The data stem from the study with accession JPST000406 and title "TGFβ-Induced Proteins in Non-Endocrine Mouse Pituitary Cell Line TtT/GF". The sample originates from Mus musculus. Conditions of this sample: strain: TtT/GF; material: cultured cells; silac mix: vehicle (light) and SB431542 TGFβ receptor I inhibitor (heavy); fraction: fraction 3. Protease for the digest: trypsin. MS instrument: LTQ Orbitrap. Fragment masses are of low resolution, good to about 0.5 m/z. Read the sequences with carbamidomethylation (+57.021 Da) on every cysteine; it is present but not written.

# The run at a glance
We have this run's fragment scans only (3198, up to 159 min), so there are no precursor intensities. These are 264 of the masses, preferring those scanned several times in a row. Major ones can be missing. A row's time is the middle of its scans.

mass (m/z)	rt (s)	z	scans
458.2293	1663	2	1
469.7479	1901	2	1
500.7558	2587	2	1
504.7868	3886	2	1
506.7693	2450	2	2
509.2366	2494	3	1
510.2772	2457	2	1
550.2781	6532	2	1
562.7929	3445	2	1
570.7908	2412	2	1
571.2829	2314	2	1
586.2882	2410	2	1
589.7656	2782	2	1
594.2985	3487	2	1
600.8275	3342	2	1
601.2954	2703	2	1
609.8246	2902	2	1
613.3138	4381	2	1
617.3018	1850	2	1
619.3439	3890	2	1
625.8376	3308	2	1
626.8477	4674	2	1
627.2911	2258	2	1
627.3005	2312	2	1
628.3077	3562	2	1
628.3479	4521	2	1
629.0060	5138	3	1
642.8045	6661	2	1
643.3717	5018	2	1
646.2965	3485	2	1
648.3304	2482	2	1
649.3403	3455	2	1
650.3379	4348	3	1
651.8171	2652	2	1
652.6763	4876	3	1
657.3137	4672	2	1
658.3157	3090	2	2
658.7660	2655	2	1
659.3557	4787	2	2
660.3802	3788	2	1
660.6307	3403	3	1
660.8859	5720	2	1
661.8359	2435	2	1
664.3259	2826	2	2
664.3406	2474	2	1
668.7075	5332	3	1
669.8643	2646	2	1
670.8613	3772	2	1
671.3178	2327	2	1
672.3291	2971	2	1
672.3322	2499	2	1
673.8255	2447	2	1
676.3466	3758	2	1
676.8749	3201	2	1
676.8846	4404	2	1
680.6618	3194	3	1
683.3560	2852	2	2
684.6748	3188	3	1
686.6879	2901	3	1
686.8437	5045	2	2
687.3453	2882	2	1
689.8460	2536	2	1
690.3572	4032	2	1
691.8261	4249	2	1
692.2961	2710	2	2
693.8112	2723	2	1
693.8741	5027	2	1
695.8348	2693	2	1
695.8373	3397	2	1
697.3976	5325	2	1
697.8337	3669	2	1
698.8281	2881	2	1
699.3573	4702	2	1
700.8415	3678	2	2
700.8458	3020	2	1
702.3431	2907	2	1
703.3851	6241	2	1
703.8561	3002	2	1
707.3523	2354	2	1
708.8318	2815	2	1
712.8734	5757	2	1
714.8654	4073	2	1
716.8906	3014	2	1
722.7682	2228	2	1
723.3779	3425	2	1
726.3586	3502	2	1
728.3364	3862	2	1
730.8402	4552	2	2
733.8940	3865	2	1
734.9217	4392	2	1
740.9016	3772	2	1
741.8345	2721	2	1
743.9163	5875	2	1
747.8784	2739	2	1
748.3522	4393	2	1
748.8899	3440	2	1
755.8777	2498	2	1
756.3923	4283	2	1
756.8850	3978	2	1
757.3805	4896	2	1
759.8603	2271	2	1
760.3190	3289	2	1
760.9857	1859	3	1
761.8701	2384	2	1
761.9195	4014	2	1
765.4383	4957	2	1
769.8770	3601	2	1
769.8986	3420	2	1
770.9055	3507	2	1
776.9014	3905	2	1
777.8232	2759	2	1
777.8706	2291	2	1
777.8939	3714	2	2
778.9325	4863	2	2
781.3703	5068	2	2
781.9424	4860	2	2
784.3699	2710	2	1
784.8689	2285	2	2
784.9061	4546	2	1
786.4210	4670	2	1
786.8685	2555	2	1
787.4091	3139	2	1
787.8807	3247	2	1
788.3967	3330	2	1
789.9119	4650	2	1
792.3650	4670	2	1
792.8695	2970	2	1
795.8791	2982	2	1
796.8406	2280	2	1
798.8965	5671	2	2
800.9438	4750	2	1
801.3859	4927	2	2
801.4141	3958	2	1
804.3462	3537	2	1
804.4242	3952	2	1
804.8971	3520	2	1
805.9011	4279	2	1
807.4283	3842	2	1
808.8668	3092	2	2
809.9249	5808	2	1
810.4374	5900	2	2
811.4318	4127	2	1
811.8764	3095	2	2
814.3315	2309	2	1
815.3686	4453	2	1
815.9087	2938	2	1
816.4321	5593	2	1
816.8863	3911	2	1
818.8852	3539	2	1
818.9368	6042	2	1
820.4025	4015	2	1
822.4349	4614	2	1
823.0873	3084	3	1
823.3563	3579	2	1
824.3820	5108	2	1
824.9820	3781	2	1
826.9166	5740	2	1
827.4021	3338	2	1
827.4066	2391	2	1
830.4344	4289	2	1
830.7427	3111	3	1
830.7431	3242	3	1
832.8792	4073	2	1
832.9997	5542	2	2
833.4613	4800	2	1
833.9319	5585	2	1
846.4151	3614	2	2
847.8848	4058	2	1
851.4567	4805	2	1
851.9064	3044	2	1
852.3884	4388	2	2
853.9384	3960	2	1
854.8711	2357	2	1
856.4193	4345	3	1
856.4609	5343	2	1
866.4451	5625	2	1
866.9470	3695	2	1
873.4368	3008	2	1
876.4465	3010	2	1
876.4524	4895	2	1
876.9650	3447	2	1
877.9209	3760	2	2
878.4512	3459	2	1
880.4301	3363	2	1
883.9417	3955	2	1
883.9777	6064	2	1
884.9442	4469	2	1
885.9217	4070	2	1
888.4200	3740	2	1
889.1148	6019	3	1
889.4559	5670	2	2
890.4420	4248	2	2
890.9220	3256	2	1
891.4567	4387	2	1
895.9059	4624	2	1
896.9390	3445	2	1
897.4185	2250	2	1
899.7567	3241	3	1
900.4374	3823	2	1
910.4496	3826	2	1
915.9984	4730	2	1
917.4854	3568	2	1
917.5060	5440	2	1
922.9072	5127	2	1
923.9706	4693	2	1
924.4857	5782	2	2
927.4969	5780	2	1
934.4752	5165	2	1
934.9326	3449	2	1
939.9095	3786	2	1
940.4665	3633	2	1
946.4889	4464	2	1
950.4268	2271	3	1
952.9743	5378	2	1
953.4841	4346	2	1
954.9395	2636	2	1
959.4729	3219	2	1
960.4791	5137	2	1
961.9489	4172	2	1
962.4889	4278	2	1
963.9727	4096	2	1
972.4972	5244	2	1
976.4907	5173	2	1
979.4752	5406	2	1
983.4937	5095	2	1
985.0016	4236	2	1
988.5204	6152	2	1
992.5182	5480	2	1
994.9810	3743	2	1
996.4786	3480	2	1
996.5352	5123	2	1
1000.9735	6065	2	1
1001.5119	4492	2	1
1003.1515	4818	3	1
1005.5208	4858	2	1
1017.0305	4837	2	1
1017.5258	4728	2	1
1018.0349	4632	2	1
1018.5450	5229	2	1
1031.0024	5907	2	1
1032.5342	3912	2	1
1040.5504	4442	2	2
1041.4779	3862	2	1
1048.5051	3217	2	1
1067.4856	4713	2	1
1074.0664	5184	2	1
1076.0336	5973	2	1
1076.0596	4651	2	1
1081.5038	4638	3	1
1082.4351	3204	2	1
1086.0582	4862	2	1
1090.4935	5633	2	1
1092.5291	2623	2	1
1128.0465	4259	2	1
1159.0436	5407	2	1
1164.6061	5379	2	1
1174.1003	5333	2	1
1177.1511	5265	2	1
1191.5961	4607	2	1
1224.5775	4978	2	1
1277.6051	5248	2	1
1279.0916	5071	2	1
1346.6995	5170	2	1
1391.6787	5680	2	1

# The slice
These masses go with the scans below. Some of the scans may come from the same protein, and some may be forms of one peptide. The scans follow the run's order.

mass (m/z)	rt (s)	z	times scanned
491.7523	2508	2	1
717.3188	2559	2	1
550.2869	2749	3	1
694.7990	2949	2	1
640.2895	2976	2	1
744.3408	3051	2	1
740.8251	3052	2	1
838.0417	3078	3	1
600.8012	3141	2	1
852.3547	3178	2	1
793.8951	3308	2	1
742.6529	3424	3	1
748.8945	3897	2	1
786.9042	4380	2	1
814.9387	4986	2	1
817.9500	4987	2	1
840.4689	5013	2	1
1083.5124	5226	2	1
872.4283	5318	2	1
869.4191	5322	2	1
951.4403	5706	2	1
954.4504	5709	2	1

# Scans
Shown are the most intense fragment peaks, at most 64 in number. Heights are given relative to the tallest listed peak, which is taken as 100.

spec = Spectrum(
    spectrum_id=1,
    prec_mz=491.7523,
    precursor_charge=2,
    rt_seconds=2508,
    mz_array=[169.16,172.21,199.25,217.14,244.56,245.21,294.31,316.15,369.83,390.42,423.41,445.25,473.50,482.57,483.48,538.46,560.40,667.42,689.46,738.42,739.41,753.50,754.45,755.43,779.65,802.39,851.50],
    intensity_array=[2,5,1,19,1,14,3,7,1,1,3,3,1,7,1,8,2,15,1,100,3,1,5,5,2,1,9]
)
What it could be:
1) MLAEDELR(+6) - 99%
From: ADP-ribosylation factor 1 (Arf1, P84078) (or a close relative)
Fragment ions:
a2	217.14
b2	245.21
y2	294.31
b3	316.15
y3	423.41
b4	445.25
y4	538.46
y5	667.42
y6	738.42
y6 M+1	739.41
b7	802.39
y7	851.50

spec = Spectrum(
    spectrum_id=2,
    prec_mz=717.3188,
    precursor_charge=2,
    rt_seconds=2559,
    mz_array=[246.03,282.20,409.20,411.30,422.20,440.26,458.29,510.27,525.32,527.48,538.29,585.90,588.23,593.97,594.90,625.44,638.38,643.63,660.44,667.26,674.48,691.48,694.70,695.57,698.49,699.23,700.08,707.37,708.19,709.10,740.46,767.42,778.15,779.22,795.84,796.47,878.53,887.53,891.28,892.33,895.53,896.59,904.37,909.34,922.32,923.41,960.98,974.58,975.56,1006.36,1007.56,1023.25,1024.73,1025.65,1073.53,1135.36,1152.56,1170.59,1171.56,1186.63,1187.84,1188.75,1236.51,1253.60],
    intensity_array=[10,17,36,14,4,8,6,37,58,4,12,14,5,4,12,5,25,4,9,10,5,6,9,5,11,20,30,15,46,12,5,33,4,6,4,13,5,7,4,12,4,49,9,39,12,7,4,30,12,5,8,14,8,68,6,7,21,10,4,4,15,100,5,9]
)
What it could be:
1) NMYEEEINETR(+6) - 99%
From: Lamin-B1 (Lmnb1, P14733)
Fragment ions:
b2	246.03
y2	282.20
b3	409.20
y3	411.30
a4	510.27
y4	525.32
b4	538.29
y9-18(2+)	585.90
y9(2+)	594.90
y5	638.38
y10(2+)	660.44
b5	667.26
precursor-18(2+)	708.19
y6	767.42
b6-17	779.22
b6	796.47
y7-18	878.53
b7-18	891.28
b7-17	892.33
y7	896.59
b7	909.34
b8-17	1006.36
y8-18	1007.56
b8	1023.25
y8	1025.65
b9-17	1135.36
b9	1152.56
y9-18	1170.59
y9	1188.75
b10-17	1236.51
b10	1253.60

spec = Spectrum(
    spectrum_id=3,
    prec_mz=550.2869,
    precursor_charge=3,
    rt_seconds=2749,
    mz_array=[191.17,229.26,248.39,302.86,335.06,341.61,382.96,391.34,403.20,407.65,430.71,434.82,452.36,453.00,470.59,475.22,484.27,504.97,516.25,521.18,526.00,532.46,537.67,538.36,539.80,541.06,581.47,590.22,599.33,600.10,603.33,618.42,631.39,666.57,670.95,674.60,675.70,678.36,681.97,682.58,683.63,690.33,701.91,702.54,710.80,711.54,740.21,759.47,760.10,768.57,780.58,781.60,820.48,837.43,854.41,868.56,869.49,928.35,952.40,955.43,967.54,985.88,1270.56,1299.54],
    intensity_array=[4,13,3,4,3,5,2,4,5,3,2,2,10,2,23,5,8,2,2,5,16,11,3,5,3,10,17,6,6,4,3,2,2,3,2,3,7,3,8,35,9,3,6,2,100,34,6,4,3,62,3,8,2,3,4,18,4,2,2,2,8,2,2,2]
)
What it could be:
1) IDADK(+6)DGFVTEGELK(+6) - 99%
From: a variant or close relative of Calumenin (Calu, O35887)
Fragment ions:
b2	229.26
y2-18	248.39
y7(2+)	391.34
b8(2+)	434.82
y4	452.36
b10-18(2+)	526.00
b5-17	532.46
y5	581.47
b11(2+)	599.33
y12(2+)	675.70
y6	682.58
y6 M+1	683.63
y13(2+)	710.80
y14(2+)	768.57
y7	781.60
b8	868.56
b8 M+1	869.49
b9	967.54

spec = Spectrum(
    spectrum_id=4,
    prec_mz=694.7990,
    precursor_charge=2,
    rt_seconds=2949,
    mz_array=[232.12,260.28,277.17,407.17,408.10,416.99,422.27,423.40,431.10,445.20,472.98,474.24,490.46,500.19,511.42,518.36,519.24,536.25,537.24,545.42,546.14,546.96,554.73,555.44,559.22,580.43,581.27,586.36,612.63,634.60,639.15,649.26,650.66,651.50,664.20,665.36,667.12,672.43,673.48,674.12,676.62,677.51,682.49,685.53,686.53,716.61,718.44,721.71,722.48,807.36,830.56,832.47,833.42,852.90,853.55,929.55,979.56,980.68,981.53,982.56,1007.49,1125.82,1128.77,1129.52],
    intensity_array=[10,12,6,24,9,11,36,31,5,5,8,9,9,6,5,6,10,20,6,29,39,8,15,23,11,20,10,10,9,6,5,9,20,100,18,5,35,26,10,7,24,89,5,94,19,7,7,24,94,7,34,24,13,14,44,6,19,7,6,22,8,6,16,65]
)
What it could be:
1) CVFEMPNENDK(+6) - 99%
From: Vesicle-associated membrane protein-associated protein A (Vapa, Q9WV55)
Fragment ions:
a2	232.12
b2	260.28
b3	407.17
b3 M+1	408.10
y4	511.42
b4-18	518.36
b4	536.25
b4 M+1	537.24
b5-18	649.26
b5	667.12
precursor-18(2+)	685.53
y6	722.48
y7	853.55
y8	982.56
b8	1007.49
y9	1129.52

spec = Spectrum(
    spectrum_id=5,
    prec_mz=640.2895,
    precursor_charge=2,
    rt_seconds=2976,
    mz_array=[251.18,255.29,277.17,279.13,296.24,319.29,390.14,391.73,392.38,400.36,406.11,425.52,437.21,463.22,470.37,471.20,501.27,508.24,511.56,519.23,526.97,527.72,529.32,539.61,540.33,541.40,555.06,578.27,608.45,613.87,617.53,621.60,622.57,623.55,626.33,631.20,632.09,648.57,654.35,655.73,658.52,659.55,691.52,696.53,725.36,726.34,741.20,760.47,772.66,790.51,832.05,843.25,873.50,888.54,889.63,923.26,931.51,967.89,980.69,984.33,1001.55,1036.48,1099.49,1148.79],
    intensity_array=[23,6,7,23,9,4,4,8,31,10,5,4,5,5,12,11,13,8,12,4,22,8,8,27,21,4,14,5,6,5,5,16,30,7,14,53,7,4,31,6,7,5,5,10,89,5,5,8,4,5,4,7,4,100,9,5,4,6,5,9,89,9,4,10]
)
What it could be:
1) MFLYADNEDR(+6) - 99%
From: Vacuolar protein sorting-associated protein VTA1 homolog (Vta1, Q9CR26)
Fragment ions:
a2	251.18
b2	279.13
y2	296.24
b3	392.38
y8(2+)	501.27
b5-18	608.45
b5	626.33
precursor-18(2+)	631.20
y5	654.35
y6	725.36
y6 M+1	726.34
b6	741.20
y7	888.54
y7 M+1	889.63
b8	984.33
y8	1001.55
b9	1099.49
y9	1148.79

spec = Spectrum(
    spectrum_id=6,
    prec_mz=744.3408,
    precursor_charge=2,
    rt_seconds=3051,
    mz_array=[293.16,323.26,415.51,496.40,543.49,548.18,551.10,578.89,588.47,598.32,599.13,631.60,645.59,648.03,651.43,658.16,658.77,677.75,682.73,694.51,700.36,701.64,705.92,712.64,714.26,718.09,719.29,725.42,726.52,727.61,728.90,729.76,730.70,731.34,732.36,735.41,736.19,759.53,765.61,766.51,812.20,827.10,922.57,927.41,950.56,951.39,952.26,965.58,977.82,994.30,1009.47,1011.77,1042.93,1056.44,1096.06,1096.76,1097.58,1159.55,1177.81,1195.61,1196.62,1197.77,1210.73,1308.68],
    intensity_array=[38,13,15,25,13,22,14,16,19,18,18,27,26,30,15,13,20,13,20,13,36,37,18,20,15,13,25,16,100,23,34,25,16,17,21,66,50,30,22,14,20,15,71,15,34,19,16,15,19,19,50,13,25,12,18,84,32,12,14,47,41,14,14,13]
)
What it could be:
1) YEVSSYTDQFSR(+6) - 99%
From: Tight junction protein 1 (Tjp1, P39447)
Fragment ions:
b2	293.16
y3	415.51
y4	543.49
b5-18	548.18
y10(2+)	598.32
y5	658.16
precursor-18(2+)	735.41
y6	759.53
y7	922.57
b8-18	927.41
y8	1009.47
b9-17	1056.44
y9	1096.76
y9 M+1	1097.58
y10	1195.61
y10 M+1	1196.62

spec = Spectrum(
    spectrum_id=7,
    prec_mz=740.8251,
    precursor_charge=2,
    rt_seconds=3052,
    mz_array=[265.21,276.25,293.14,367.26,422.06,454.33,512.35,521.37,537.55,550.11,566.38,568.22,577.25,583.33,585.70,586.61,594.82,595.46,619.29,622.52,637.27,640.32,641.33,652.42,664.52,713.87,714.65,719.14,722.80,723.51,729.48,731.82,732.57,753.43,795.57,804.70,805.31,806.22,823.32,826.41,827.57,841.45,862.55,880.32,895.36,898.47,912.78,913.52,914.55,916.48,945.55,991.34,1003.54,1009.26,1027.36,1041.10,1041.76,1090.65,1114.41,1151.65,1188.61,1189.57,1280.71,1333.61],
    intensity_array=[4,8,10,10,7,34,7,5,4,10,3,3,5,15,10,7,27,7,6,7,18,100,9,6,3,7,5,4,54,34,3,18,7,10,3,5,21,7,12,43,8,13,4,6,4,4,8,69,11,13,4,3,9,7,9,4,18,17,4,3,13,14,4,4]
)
What it could be:
1) EYFQSWGESGER(+6) - 99%
From: Lanosterol 14-alpha demethylase (Cyp51a1, Q8K0C4)
Fragment ions:
a2	265.21
b2	293.14
y3	367.26
y4	454.33
y9(2+)	521.37
y5-17	566.38
b4	568.22
y5	583.33
y10(2+)	594.82
b5-18	637.27
y6	640.32
y6 M+1	641.33
precursor-18(2+)	731.82
b6-18	823.32
y7	826.41
y7 M+1	827.57
b6	841.45
b7-18	880.32
y8-18	895.36
b7	898.47
y8	913.52
y8 M+1	914.55
b8	1027.36
b9	1114.41
y10	1188.61
y11-18	1333.61

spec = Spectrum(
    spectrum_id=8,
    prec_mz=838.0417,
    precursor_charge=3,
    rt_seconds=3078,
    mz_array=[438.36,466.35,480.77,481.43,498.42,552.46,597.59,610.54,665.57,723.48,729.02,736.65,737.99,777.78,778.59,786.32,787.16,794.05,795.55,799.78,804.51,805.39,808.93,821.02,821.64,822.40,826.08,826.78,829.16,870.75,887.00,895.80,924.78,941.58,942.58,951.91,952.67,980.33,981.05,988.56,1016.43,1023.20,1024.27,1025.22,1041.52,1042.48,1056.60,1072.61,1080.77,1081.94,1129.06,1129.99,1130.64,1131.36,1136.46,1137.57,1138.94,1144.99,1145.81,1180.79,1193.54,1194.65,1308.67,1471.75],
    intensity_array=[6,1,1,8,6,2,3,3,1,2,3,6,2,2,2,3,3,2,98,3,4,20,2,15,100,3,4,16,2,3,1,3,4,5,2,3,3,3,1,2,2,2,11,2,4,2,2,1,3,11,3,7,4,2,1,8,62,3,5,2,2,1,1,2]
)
What it could be:
1) VHNDAQNFDYDHDAFLGAEEAK(+6) - 99%
From: Calumenin (Calu, O35887)
Fragment ions:
y7	723.48
b12(2+)	729.02
y13(2+)	736.65
b13(2+)	786.32
y21(3+)	805.39
b14(2+)	821.64
y9	941.58
y9 M+1	942.58
b16(2+)	951.91
y18(2+) or b9-17	1024.27
b9	1041.52
b9 M+1	1042.48
y10	1056.60
b19(2+)	1080.77
y19(2+)	1081.94
y20(2+)	1138.94
b20(2+)	1144.99
y11	1193.54
y11 M+1	1194.65

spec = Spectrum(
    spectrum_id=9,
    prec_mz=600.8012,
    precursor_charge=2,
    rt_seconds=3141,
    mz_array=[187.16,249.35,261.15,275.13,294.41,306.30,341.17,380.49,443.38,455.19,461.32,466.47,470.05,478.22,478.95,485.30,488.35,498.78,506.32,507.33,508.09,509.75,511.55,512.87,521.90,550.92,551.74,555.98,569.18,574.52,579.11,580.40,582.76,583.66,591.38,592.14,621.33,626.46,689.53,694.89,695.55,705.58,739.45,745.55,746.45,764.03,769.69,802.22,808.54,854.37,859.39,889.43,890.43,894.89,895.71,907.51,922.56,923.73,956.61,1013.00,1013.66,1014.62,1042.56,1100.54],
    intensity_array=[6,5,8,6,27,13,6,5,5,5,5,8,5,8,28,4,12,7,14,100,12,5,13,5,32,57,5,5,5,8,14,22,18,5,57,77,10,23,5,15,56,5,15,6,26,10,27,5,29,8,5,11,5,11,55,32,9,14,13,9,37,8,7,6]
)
What it could be:
1) TGFSLDNGDLR(+6) - 99%
From: NSFL1 cofactor p47 (Nsfl1c, Q9CZ44)
Fragment ions:
y2	294.41
b3	306.30
y4	466.47
b5-18	488.35
b5	506.32
y9(2+)	521.90
y5	580.40
precursor-18(2+)	592.14
b6	621.33
y6	695.55
y7	808.54
b9-18	889.43
y8	895.71
b9	907.51
y9	1042.56

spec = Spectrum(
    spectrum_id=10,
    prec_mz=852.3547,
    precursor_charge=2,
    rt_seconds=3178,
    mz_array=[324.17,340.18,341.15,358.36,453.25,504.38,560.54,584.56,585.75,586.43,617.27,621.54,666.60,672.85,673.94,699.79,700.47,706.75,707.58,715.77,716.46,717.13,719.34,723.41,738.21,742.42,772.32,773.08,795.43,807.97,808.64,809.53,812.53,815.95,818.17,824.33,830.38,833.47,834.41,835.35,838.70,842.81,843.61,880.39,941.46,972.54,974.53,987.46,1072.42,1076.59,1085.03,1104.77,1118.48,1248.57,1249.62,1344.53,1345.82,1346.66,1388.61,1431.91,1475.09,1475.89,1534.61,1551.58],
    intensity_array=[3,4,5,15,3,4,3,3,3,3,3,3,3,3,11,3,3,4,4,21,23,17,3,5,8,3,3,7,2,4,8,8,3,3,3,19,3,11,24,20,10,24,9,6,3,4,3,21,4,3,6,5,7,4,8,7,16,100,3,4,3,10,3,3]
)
What it could be:
1) NNEPMMYTYDEYK(+6) - 99%
From: Collagen alpha-1(VIII) chain (Col8a1, Q00780)
Fragment ions:
b3-18	340.18
b3-17	341.15
b3	358.36
b5	586.43
y10(2+)	673.94
b6	717.13
y5	723.41
y11(2+)	738.21
y12(2+)	795.43
y6	824.33
b7	880.39
y7	987.46
y8	1118.48
y9	1249.62
y10	1346.66
b11	1388.61
y11	1475.89
b12-17	1534.61
b12	1551.58

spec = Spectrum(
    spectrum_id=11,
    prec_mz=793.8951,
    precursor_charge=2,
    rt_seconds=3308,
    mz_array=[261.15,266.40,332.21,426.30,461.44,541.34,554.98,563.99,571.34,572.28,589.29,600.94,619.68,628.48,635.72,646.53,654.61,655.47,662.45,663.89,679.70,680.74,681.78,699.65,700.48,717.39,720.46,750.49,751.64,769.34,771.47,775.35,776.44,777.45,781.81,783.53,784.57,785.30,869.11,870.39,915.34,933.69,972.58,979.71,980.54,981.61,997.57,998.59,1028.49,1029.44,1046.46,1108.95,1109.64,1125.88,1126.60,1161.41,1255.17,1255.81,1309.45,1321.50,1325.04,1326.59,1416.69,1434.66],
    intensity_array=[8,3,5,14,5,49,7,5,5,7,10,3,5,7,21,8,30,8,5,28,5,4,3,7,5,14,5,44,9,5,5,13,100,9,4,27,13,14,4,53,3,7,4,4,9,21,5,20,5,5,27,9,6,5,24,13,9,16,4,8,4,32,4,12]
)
What it could be:
1) FLAEQQSEIDCLK(+6) - 99%
From: Nucleoprotein TPR (Tpr, F6ZDS4)
Fragment ions:
b2	261.15
y2	266.40
b3	332.21
y3	426.30
b4	461.44
y4	541.34
y9(2+)	563.99
b5-18	571.34
b5-17	572.28
b5	589.29
y10(2+)	628.48
y5	654.61
y5 M+1	655.47
y11(2+)	663.89
b6	717.39
y12(2+)	720.46
a7	776.44
y6	783.53
y6 M+1	784.57
y7	870.39
b8-18	915.34
y8-18	980.54
y8-17	981.61
y8	998.59
b9-18	1028.49
b9-17	1029.44
b9	1046.46
y9-17	1109.64
y9	1126.60
b10	1161.41
y10	1255.81
b11	1321.50
y11	1326.59
b12-18	1416.69
b12	1434.66

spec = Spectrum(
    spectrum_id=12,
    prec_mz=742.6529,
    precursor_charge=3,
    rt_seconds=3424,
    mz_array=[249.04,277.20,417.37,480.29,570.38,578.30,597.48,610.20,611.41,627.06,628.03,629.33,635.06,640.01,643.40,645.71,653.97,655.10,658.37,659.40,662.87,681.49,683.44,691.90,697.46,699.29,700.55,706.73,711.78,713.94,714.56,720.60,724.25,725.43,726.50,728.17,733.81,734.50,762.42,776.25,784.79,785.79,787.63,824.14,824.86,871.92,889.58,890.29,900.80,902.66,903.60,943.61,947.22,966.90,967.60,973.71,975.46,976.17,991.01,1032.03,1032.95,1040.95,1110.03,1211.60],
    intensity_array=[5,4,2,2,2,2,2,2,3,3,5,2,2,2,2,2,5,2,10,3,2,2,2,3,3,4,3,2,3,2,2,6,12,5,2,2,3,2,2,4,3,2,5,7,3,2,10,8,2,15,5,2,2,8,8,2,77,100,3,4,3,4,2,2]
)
What it could be:
1) YIGDMYSHDGNADEPEWVK - 99%
From: Calumenin (Calu, O35887)
Fragment ions:
b2	277.20
y5	658.37
y5 M+1	659.40
b12(2+)	662.87
b13(2+)	720.60
y6	787.63
y14(2+)	824.14
y7	902.66
y7 M+1	903.60
y16(2+)	947.22
b8	967.60
y8	973.71
y17(2+)	975.46
b17(2+)	991.01

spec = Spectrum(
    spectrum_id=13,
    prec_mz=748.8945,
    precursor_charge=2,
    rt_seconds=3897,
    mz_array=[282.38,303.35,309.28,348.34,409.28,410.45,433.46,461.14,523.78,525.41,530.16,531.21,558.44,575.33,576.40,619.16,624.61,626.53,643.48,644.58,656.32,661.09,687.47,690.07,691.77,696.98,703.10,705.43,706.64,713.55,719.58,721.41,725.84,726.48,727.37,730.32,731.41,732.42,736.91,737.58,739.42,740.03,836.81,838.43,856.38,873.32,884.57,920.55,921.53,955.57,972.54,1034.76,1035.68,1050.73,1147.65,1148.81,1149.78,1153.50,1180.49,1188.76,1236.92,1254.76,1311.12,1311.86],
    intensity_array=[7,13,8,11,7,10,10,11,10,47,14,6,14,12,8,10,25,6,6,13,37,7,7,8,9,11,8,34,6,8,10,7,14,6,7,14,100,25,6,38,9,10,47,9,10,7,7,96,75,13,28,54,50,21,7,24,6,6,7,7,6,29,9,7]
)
What it could be:
1) NQGFDVVLVDTAGR(+6) - 99%
From: Signal recognition particle receptor subunit alpha (Srpra, Q9DBG7)
Fragment ions:
b3-18	282.38
y3	309.28
y4	410.45
y5	525.41
y12-18(2+)	619.16
y6	624.61
b6-18	643.48
y7-18	719.58
y7	737.58
precursor-18(2+)	740.03
y8	836.81
b9-17	955.57
b9	972.54
y10	1050.73
b11	1188.76
y12-18	1236.92
y12	1254.76

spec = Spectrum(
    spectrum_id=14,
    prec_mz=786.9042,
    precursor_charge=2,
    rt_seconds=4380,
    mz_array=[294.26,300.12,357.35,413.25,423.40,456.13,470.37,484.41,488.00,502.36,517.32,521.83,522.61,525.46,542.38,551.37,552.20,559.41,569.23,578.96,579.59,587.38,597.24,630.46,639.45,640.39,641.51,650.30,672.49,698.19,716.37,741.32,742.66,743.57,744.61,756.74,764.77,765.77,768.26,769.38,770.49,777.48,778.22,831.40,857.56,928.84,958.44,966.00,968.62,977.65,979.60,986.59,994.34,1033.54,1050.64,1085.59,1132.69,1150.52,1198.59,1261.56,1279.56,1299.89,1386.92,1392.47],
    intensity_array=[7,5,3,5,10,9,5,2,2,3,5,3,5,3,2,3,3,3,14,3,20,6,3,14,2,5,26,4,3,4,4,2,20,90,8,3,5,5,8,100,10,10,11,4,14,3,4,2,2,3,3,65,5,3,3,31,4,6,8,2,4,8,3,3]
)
What it could be:
1) WSTLVEDYGVELR(+6) - 99%
From: 26S proteasome non-ATPase regulatory subunit 12 (Psmd12, Q9D8W5)
Fragment ions:
y2	294.26
b3-18	357.35
y3	423.40
b4-18	470.37
y4	522.61
a5	559.41
b5-18	569.23
y5	579.59
b5	587.38
y11-18(2+)	641.51
b6	716.37
y6	742.66
precursor-18(2+)	778.22
b7	831.40
y7	857.56
y8-18	968.62
y8	986.59
b9-18	1033.54
y9	1085.59
b10-18	1132.69
b10	1150.52
y10	1198.59
b11-18	1261.56
b11	1279.56
y11	1299.89
y12	1386.92

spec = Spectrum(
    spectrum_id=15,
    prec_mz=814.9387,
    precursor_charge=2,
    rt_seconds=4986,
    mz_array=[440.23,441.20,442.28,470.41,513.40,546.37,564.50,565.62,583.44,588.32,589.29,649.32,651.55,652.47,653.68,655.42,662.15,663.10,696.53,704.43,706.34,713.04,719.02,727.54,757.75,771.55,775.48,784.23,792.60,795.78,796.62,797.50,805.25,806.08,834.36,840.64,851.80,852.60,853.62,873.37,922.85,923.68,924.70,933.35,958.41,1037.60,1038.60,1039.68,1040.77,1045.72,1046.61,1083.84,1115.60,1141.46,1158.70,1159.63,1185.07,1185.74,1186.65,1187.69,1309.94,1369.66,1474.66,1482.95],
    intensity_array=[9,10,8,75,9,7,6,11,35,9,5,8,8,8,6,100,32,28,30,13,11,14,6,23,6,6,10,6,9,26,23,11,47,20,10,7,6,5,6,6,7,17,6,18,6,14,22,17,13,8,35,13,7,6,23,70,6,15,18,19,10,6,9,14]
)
What it could be:
1) FGDPECQVILPLLK - 99%
From: Trifunctional purine biosynthetic protein adenosine-3 (Gart, Q64737)
Fragment ions:
y4	470.41
b5	546.37
y5-18	565.62
y5	583.44
y11(2+)	655.42
y6	696.53
b6	706.34
y12(2+)	713.04
y7	795.78
b7	834.36
y8	923.68
y8 M+1	924.70
b8	933.35
b9	1046.61
y9	1083.84
b10-18	1141.46
b10	1159.63
y11	1309.94
b12	1369.66
b13	1482.95

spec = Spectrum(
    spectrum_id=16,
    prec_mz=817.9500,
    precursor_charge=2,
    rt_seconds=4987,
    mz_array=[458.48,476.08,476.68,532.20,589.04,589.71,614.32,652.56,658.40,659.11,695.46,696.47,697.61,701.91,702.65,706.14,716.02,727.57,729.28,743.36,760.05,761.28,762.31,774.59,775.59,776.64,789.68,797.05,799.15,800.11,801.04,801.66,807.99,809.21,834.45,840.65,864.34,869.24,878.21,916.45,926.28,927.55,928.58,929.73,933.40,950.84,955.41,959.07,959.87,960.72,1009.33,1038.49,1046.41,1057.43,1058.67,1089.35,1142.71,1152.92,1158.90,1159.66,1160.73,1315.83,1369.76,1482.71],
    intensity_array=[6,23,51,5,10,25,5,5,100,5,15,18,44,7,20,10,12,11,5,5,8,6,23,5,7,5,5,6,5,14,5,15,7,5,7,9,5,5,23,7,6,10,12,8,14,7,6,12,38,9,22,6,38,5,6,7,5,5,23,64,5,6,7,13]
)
Compared with scan 15, the neutral mass is about 6.02 Da heavier. Shared peaks include scan 15's b6, b7, b8, b9, b10, b12 and b13. Moved by the same mass: that scan's y4 to 476.68, y5 to 589.71, y6 to 702.65, y7 to 801.66, y11 to 1315.83.
What it could be:
1) FGDPECQVILPLLK(+6) - 99%
From: Trifunctional purine biosynthetic protein adenosine-3 (Gart, Q64737)
Fragment ions:
y4-18	458.48
y4	476.68
y5	589.71
y11(2+)	658.40
y6	702.65
b6	706.14
y12(2+)	716.02
y7	801.66
b7	834.45
b8-17	916.45
b8	933.40
b9	1046.41
b10	1159.66
b10 M+1	1160.73
y11	1315.83
b12	1369.76
b13	1482.71

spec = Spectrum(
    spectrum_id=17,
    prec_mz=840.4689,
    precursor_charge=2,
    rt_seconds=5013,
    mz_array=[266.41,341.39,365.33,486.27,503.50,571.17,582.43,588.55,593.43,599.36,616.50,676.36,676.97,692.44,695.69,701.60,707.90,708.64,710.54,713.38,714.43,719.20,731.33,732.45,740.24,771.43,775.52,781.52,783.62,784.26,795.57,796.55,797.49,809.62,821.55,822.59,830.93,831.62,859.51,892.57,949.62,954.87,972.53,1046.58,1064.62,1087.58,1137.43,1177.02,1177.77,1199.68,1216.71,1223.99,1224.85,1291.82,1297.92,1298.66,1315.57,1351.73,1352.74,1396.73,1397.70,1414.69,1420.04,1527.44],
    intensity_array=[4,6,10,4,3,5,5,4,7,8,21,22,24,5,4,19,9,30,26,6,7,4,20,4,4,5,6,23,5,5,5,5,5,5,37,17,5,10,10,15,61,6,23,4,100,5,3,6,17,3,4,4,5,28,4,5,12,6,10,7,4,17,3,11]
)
What it could be:
1) IFQNLDGALDEVVLK(+6) - 99%
From: Procollagen-lysine,2-oxoglutarate 5-dioxygenase 1 (Plod1, Q9R0E2)
Fragment ions:
y2	266.41
y3	365.33
b4-17	486.27
b4	503.50
a5	588.55
y5	593.43
b5-17	599.36
b5	616.50
y13-18(2+)	701.60
y6	708.64
y13(2+)	710.54
b6-18	713.38
b6-17	714.43
b6	731.33
b6 M+1	732.45
b7-17	771.43
y14(2+)	784.26
y7	821.55
y7 M+1	822.59
precursor-18(2+)	831.62
b8	859.51
y8	892.57
y9	949.62
b9	972.53
y10-18	1046.58
y10	1064.62
b10	1087.58
y11	1177.77
b11-17	1199.68
b11	1216.71
y12	1291.82
b12-17	1298.66
b12	1315.57
b13-18	1396.73
b13	1414.69

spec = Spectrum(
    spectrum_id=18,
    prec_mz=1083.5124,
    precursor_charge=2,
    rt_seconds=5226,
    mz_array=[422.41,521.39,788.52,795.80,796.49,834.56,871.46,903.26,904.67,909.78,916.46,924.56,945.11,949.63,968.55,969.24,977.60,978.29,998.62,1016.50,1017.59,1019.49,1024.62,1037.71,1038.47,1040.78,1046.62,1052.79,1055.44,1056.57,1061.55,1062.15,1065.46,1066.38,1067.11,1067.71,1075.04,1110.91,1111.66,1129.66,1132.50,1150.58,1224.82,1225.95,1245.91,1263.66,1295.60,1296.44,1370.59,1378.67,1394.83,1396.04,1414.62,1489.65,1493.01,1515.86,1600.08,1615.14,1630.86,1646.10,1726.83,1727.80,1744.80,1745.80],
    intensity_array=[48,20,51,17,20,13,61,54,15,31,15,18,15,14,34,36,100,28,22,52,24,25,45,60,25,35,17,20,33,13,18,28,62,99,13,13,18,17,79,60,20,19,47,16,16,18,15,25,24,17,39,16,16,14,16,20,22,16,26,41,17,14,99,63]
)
What it could be:
1) MSSFGDFVALSDICDVPTAK(+6) - 99%
From: Bifunctional purine biosynthesis protein ATIC (Atic, Q9CWJ9)
Fragment ions:
y4	422.41
y5	521.39
y7	796.49
b8	871.46
y8	909.78
b9-18	924.56
y9	1024.62
y10	1111.66
y11	1224.82
y11 M+1	1225.95
b13	1370.59
y13	1394.83
b16-18	1726.83
b16-18 M+1	1727.80
b16	1744.80
b16 M+1	1745.80

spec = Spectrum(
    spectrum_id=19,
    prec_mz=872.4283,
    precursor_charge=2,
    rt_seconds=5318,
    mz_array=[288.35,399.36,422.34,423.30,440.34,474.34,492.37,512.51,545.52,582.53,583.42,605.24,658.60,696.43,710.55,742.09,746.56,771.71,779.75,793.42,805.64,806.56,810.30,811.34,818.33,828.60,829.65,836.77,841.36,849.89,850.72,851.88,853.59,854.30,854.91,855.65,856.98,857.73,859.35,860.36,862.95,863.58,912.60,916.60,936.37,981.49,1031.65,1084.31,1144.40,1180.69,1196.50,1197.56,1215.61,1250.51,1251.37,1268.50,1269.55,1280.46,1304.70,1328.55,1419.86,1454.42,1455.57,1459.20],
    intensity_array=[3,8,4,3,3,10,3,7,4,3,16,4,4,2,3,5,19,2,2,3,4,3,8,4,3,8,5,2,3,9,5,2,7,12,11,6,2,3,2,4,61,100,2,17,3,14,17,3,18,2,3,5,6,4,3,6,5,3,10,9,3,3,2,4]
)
What it could be:
1) QPVDCLDGLYALMSR(+6) - 99%
From: Tyrosine-protein kinase receptor UFO (Axl, Q00993)
Fragment ions:
y3	399.36
b4-18	422.34
b4	440.34
y4	512.51
b5-18	582.53
y5 or b5-17	583.42
b6-17	696.43
y12(2+)	710.55
y6	746.56
b7	828.60
b7 M+1	829.65
precursor-18(2+)	863.58
y8	916.60
b9-17	981.49
y9	1031.65
y10 or b10-17	1144.40
b11-17	1215.61
y11	1304.70
b12-17	1328.55
y12	1419.86

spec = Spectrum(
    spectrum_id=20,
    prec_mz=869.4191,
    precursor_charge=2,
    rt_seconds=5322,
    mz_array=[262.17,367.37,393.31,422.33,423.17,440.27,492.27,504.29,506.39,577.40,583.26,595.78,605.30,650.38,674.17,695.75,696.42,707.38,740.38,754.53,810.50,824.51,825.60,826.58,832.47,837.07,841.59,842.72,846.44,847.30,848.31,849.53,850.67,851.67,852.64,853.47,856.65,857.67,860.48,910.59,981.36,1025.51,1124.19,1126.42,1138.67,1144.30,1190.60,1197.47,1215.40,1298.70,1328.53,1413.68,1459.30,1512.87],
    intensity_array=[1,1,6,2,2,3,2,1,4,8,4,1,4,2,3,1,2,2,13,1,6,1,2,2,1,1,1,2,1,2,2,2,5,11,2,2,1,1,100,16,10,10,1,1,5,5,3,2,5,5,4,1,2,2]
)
Relative to scan 19, this peptide measures about 6.02 Da lighter. The peaks in common include that scan's b4. Shifted by that mass: that scan's y3 to 393.31, y4 to 506.39, y6 to 740.38, y8 to 910.59, y9 to 1025.51.
What it could be:
1) QPVDCLDGLYALMSR - 99%
From: Tyrosine-protein kinase receptor UFO (Axl, Q00993)
Fragment ions:
y3	393.31
b4	440.27
y4	506.39
y5	577.40
b5-17	583.26
b6-17	696.42
y6	740.38
b7-18	810.50
y7	853.47
precursor-18(2+)	860.48
y8	910.59
b9-17	981.36
y9	1025.51
y10	1138.67
y11	1298.70
y13	1512.87

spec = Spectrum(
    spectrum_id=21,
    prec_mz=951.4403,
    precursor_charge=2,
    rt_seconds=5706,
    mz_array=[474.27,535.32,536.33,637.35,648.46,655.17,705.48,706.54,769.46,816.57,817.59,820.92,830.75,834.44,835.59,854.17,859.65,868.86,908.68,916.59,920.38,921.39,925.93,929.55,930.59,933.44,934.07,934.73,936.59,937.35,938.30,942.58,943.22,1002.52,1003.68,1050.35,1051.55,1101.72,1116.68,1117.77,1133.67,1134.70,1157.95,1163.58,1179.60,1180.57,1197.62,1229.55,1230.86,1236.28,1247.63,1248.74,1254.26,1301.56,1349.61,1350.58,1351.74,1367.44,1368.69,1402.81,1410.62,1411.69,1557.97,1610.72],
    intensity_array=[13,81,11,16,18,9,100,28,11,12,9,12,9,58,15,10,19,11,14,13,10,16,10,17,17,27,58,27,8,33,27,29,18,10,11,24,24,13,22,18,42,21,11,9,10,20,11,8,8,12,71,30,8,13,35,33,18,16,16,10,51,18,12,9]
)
What it could be:
1) ENTFYNWLEGLCVEK - 99%
From: ERO1-like protein alpha (Ero1a, Q8R180)
Fragment ions:
b4-18	474.27
y4	535.32
y4 M+1	536.33
b5-18	637.35
y5	648.46
b5	655.17
y6	705.48
y6 M+1	706.54
b6	769.46
y7	834.44
y7 M+1	835.59
y8-18	929.55
b7-18	937.35
precursor-18(2+)	942.58
b8-17	1051.55
y9	1133.67
y9 M+1	1134.70
b9-18	1179.60
b9-17	1180.57
b9	1197.62
y10	1247.63
y10 M+1	1248.74
b11-18	1349.61
b11-18 M+1	1350.58
y11	1410.62
y11 M+1	1411.69

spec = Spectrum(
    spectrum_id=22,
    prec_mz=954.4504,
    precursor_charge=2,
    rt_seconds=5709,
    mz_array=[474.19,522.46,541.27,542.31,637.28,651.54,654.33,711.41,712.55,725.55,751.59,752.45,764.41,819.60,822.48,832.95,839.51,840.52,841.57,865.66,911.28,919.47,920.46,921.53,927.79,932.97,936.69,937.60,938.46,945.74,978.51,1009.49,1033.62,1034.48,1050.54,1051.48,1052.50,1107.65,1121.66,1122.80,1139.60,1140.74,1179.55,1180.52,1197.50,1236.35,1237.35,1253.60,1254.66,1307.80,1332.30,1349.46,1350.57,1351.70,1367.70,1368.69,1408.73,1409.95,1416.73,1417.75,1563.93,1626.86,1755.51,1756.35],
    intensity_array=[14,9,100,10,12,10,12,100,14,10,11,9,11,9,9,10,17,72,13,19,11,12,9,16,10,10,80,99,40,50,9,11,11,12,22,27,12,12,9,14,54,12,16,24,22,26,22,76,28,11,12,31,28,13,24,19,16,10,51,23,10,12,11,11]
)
Relative to scan 21, this peptide measures about 6.02 Da heavier. Shared peaks include scan 21's b9. Shifted by that mass: that scan's y4 to 541.27, y5 to 654.33, y6 to 711.41, y7 to 840.52, y9 to 1139.60.
What it could be:
1) ENTFYNWLEGLCVEK(+6) - 99%
From: ERO1-like protein alpha (Ero1a, Q8R180)
Fragment ions:
b4-18	474.19
y4	541.27
y4 M+1	542.31
b5-18	637.28
y5	654.33
y6	711.41
y6 M+1	712.55
y7-18	822.48
y13(2+)	832.95
y7	840.52
y7 M+1	841.57
precursor-18(2+)	945.74
b8-18	1050.54
b8-17	1051.48
b8-17 M+1	1052.50
y9	1139.60
y9 M+1	1140.74
b9-18	1179.55
b9-17	1180.52
b9	1197.50
y10	1253.60
b11	1367.70
b11 M+1	1368.69
y11	1416.73
y11 M+1	1417.75
y12	1563.93
b13	1626.86

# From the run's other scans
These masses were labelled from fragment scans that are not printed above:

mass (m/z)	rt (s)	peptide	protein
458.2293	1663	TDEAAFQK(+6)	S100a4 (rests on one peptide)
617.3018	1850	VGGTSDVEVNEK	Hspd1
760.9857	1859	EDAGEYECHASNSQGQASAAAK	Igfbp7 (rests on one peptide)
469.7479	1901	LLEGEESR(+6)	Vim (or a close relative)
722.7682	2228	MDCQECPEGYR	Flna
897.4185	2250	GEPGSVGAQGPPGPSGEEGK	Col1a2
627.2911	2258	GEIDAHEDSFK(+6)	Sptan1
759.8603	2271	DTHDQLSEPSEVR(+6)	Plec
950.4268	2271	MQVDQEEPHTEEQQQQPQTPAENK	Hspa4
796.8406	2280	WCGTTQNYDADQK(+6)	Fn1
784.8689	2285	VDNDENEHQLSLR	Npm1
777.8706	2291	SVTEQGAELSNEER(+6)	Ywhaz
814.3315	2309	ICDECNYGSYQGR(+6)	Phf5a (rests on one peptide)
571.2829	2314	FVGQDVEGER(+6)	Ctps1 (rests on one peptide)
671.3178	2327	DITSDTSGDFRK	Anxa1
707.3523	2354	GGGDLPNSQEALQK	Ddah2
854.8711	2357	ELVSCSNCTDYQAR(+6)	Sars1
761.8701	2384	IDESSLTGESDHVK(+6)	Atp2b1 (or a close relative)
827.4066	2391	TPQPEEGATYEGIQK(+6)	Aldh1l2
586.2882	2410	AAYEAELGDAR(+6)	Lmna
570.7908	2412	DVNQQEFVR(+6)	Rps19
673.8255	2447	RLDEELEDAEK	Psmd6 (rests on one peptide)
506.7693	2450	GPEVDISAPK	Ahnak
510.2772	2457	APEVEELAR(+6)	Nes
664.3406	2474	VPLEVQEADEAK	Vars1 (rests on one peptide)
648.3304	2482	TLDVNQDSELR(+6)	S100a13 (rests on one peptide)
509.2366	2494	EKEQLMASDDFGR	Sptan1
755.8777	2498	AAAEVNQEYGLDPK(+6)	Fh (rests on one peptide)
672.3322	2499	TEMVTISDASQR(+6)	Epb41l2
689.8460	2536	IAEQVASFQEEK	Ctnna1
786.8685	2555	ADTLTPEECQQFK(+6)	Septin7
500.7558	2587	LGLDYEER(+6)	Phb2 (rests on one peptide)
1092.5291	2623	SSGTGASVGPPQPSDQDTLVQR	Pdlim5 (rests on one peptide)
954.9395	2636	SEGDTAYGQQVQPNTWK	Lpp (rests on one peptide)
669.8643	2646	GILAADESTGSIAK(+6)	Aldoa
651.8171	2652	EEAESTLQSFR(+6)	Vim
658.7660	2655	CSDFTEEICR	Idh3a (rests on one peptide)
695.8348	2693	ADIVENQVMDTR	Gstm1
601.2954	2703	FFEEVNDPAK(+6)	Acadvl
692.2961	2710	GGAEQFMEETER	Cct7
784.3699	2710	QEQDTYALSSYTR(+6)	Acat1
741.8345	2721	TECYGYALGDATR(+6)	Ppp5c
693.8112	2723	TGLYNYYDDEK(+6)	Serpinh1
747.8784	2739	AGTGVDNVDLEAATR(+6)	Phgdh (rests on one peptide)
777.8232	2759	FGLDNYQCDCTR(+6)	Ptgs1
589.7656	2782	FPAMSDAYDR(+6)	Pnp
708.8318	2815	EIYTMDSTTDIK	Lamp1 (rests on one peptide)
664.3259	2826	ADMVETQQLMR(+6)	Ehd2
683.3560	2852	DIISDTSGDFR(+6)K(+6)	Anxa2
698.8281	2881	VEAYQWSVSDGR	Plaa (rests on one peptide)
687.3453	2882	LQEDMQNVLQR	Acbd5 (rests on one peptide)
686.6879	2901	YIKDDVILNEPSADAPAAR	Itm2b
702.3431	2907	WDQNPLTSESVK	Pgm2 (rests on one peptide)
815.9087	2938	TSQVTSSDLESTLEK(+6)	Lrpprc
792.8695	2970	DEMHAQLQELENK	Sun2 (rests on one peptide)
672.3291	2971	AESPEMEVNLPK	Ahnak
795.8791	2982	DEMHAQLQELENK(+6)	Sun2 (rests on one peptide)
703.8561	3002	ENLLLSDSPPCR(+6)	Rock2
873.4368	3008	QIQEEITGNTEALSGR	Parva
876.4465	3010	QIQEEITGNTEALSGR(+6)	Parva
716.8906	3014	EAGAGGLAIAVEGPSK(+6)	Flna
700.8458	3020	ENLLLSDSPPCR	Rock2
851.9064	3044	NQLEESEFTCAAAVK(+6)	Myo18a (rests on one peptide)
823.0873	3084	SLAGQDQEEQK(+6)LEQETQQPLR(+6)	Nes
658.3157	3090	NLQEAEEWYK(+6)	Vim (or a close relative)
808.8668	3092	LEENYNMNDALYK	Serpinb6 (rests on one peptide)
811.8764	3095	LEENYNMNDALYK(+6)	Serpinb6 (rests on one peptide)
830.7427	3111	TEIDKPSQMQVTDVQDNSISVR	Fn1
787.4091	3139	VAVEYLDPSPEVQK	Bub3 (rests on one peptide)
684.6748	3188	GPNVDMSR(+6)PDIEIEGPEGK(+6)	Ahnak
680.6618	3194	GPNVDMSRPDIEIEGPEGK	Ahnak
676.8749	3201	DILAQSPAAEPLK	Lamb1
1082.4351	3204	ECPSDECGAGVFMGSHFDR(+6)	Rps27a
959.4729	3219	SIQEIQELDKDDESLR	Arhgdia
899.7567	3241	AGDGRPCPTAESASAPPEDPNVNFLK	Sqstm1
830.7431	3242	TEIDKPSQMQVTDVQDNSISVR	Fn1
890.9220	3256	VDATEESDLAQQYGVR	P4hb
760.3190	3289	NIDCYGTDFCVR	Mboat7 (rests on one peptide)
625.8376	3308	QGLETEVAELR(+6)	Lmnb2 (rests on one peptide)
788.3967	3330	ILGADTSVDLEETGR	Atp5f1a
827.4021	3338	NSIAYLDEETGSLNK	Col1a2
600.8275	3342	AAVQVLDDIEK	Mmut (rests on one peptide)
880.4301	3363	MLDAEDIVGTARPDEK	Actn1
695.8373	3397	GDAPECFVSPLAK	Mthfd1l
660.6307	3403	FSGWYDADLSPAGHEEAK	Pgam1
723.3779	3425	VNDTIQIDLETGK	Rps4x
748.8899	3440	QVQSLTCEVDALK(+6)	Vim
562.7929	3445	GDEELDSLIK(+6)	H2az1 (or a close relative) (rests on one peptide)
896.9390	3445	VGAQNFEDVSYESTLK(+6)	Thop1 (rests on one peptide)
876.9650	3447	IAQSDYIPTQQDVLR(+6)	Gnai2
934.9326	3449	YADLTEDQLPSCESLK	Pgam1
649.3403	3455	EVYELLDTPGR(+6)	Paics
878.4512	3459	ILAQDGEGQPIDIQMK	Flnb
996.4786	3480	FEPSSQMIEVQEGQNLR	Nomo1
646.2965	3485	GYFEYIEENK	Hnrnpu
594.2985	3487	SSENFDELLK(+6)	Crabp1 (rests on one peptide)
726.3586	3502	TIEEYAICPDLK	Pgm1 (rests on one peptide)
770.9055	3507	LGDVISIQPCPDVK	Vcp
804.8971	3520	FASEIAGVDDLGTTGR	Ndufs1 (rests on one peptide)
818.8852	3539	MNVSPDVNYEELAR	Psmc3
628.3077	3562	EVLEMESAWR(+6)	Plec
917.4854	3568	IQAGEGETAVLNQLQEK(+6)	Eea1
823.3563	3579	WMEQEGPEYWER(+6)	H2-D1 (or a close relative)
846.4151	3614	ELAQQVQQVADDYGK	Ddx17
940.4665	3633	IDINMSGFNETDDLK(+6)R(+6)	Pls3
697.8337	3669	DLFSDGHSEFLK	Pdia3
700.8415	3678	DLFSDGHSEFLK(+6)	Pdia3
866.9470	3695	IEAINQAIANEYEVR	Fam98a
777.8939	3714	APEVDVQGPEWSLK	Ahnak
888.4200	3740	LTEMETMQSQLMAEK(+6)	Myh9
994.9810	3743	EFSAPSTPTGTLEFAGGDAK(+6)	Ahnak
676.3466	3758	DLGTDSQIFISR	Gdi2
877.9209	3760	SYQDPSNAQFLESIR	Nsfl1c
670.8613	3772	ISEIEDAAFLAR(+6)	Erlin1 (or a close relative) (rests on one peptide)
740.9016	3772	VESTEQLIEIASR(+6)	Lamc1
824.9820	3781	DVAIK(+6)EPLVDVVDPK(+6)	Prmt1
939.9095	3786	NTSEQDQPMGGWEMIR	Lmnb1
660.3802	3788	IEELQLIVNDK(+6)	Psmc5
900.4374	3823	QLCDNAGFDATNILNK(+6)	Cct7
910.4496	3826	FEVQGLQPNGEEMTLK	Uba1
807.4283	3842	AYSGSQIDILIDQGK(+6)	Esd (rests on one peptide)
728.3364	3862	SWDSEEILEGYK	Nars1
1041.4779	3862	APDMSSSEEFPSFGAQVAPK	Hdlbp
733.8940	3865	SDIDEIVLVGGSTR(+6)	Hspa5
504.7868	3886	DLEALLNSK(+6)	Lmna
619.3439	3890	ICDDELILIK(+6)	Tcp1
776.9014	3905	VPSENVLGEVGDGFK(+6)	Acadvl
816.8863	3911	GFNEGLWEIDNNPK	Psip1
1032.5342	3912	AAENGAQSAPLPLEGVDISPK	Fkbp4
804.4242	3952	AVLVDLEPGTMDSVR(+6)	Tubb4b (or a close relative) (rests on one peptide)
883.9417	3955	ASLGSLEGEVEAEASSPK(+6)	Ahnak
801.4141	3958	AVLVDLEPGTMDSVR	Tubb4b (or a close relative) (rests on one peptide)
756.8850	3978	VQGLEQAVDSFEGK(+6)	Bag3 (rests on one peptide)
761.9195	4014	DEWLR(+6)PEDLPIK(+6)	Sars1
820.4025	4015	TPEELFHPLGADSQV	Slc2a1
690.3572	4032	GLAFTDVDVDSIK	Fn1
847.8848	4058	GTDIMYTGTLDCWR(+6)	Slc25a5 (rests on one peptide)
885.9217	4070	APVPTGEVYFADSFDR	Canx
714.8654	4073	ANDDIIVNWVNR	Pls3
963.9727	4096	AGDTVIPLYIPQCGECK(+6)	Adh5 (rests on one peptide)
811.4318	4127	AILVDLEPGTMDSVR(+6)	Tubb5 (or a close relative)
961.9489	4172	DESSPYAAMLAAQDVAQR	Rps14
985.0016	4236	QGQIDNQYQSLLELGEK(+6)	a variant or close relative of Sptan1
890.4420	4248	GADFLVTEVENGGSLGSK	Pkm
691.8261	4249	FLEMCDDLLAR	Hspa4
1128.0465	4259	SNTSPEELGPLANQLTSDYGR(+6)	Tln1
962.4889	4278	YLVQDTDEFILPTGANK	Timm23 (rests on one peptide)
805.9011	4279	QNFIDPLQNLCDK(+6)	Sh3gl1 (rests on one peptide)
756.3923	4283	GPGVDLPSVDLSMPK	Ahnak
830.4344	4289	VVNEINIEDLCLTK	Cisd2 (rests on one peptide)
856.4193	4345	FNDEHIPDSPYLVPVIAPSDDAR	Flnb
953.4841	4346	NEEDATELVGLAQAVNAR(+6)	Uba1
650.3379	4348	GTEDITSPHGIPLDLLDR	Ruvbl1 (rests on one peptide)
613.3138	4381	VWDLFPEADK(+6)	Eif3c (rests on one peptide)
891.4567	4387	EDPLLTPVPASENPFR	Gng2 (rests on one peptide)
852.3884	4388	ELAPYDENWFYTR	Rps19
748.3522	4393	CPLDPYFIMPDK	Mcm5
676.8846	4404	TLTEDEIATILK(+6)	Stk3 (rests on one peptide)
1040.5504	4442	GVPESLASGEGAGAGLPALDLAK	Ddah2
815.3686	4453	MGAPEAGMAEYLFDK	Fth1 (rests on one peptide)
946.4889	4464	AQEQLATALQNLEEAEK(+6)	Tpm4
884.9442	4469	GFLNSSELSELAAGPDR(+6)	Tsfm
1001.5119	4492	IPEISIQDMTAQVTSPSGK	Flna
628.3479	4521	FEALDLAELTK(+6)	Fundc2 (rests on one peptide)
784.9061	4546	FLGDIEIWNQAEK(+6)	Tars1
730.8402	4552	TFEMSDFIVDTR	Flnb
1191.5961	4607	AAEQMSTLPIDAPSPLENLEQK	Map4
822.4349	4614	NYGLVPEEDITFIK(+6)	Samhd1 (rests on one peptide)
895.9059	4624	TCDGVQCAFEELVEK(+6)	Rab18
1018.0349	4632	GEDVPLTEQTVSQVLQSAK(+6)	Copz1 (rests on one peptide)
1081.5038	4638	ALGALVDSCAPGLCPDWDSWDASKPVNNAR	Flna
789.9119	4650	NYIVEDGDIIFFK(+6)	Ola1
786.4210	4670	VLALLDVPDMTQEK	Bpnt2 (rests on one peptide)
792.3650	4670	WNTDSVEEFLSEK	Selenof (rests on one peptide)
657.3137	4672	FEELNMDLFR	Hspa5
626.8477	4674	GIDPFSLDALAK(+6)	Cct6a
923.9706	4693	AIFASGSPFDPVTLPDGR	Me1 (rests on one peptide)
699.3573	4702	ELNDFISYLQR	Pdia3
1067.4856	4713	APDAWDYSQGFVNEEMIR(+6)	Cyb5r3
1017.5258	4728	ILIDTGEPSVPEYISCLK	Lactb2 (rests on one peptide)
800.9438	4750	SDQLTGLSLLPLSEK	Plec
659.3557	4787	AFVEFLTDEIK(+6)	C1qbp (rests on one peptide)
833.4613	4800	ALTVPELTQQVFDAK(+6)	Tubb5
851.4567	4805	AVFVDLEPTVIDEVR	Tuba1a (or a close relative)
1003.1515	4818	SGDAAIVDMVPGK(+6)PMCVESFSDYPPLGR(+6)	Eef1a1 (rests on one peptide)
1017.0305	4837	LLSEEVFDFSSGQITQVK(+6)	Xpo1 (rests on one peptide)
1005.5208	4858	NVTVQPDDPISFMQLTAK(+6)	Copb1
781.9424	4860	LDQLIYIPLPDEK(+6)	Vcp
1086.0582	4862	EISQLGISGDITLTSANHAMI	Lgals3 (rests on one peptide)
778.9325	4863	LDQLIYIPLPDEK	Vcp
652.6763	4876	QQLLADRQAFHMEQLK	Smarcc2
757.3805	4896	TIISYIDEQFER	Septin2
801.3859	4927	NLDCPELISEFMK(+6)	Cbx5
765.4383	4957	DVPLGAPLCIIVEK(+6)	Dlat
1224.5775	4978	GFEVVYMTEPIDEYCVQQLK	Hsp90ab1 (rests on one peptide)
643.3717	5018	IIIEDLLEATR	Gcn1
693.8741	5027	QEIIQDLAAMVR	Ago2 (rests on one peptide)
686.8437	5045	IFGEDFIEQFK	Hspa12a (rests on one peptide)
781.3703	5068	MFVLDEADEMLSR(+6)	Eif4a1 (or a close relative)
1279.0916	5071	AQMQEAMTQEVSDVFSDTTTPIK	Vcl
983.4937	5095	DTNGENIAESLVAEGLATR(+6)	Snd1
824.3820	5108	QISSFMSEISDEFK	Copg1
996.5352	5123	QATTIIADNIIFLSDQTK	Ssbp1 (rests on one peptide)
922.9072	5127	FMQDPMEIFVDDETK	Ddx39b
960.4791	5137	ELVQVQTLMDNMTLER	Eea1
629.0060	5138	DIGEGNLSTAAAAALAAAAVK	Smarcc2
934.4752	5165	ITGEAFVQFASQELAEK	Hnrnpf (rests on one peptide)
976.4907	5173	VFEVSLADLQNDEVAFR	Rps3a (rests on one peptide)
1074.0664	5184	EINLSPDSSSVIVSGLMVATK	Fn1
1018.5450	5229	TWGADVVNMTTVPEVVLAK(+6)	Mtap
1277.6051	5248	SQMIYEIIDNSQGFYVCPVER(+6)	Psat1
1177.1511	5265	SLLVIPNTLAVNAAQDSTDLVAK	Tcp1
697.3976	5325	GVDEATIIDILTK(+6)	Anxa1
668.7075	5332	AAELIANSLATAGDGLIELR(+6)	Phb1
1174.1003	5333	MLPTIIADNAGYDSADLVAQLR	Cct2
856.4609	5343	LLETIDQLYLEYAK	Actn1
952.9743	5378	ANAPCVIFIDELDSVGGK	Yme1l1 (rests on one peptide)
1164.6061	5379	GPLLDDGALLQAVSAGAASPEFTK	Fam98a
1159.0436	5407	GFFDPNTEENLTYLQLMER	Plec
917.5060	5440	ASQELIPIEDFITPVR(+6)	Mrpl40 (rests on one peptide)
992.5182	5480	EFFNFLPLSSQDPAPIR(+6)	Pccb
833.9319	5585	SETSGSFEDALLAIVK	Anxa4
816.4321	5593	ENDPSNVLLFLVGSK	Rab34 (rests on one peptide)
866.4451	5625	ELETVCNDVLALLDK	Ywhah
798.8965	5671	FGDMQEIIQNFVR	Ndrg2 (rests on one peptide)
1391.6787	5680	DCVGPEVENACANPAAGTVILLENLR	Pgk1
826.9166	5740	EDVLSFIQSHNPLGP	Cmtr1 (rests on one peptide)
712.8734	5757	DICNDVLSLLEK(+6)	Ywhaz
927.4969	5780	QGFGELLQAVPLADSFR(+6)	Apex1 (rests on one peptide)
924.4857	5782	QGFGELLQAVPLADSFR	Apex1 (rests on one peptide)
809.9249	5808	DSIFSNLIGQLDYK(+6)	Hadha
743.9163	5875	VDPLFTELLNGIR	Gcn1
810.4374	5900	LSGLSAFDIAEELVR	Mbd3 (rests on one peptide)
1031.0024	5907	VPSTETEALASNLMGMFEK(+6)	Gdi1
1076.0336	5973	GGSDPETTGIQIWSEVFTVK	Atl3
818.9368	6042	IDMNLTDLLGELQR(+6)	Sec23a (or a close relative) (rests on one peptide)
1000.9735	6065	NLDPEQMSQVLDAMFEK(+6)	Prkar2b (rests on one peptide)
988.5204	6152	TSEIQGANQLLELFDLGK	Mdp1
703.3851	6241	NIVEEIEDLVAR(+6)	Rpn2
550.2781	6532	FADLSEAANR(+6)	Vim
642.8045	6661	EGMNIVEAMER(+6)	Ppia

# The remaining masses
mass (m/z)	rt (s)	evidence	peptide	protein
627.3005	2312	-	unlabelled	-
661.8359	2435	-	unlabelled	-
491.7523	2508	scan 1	MLAEDELR(+6)	Arf1 (or a close relative)
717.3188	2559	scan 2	NMYEEEINETR(+6)	Lmnb1
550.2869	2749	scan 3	IDADK(+6)DGFVTEGELK(+6)	a variant or close relative of Calu
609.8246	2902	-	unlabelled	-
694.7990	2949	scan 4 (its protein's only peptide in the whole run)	CVFEMPNENDK(+6)	Vapa (rests on one peptide)
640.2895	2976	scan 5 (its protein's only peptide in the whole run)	MFLYADNEDR(+6)	Vta1 (rests on one peptide)
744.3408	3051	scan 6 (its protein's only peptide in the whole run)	YEVSSYTDQFSR(+6)	Tjp1 (rests on one peptide)
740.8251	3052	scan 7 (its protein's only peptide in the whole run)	EYFQSWGESGER(+6)	Cyp51a1 (rests on one peptide)
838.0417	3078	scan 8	VHNDAQNFDYDHDAFLGAEEAK(+6)	Calu
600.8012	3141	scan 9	TGFSLDNGDLR(+6)	Nsfl1c
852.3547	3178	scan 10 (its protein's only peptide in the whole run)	NNEPMMYTYDEYK(+6)	Col8a1 (rests on one peptide)
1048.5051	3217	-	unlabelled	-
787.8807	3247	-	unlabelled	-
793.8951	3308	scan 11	FLAEQQSEIDCLK(+6)	Tpr
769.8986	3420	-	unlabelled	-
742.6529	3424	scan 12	YIGDMYSHDGNADEPEWVK	Calu
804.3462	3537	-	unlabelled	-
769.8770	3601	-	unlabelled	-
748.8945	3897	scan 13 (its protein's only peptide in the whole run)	NQGFDVVLVDTAGR(+6)	Srpra (rests on one peptide)
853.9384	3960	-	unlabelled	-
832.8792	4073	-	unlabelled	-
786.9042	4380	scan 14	WSTLVEDYGVELR(+6)	Psmd12
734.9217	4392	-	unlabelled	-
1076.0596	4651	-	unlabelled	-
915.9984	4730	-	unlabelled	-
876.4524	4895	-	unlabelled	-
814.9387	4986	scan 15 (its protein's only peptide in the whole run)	FGDPECQVILPLLK	Gart (rests on one peptide)
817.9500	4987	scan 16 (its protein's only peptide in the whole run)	FGDPECQVILPLLK(+6)	Gart (rests on one peptide)
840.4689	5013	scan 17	IFQNLDGALDEVVLK(+6)	Plod1
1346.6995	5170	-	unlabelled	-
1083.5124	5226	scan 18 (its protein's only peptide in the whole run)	MSSFGDFVALSDICDVPTAK(+6)	Atic (rests on one peptide)
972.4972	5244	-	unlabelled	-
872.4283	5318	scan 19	QPVDCLDGLYALMSR(+6)	Axl
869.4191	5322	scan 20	QPVDCLDGLYALMSR	Axl
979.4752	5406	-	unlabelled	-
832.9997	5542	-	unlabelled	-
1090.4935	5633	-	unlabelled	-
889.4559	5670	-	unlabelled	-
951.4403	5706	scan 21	ENTFYNWLEGLCVEK	Ero1a
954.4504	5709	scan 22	ENTFYNWLEGLCVEK(+6)	Ero1a
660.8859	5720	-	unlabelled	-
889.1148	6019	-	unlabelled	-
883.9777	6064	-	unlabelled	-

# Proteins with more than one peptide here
- Scans 3, 8 and 12: 3 peptides of Calumenin (Calu, O35887) or of its close relatives.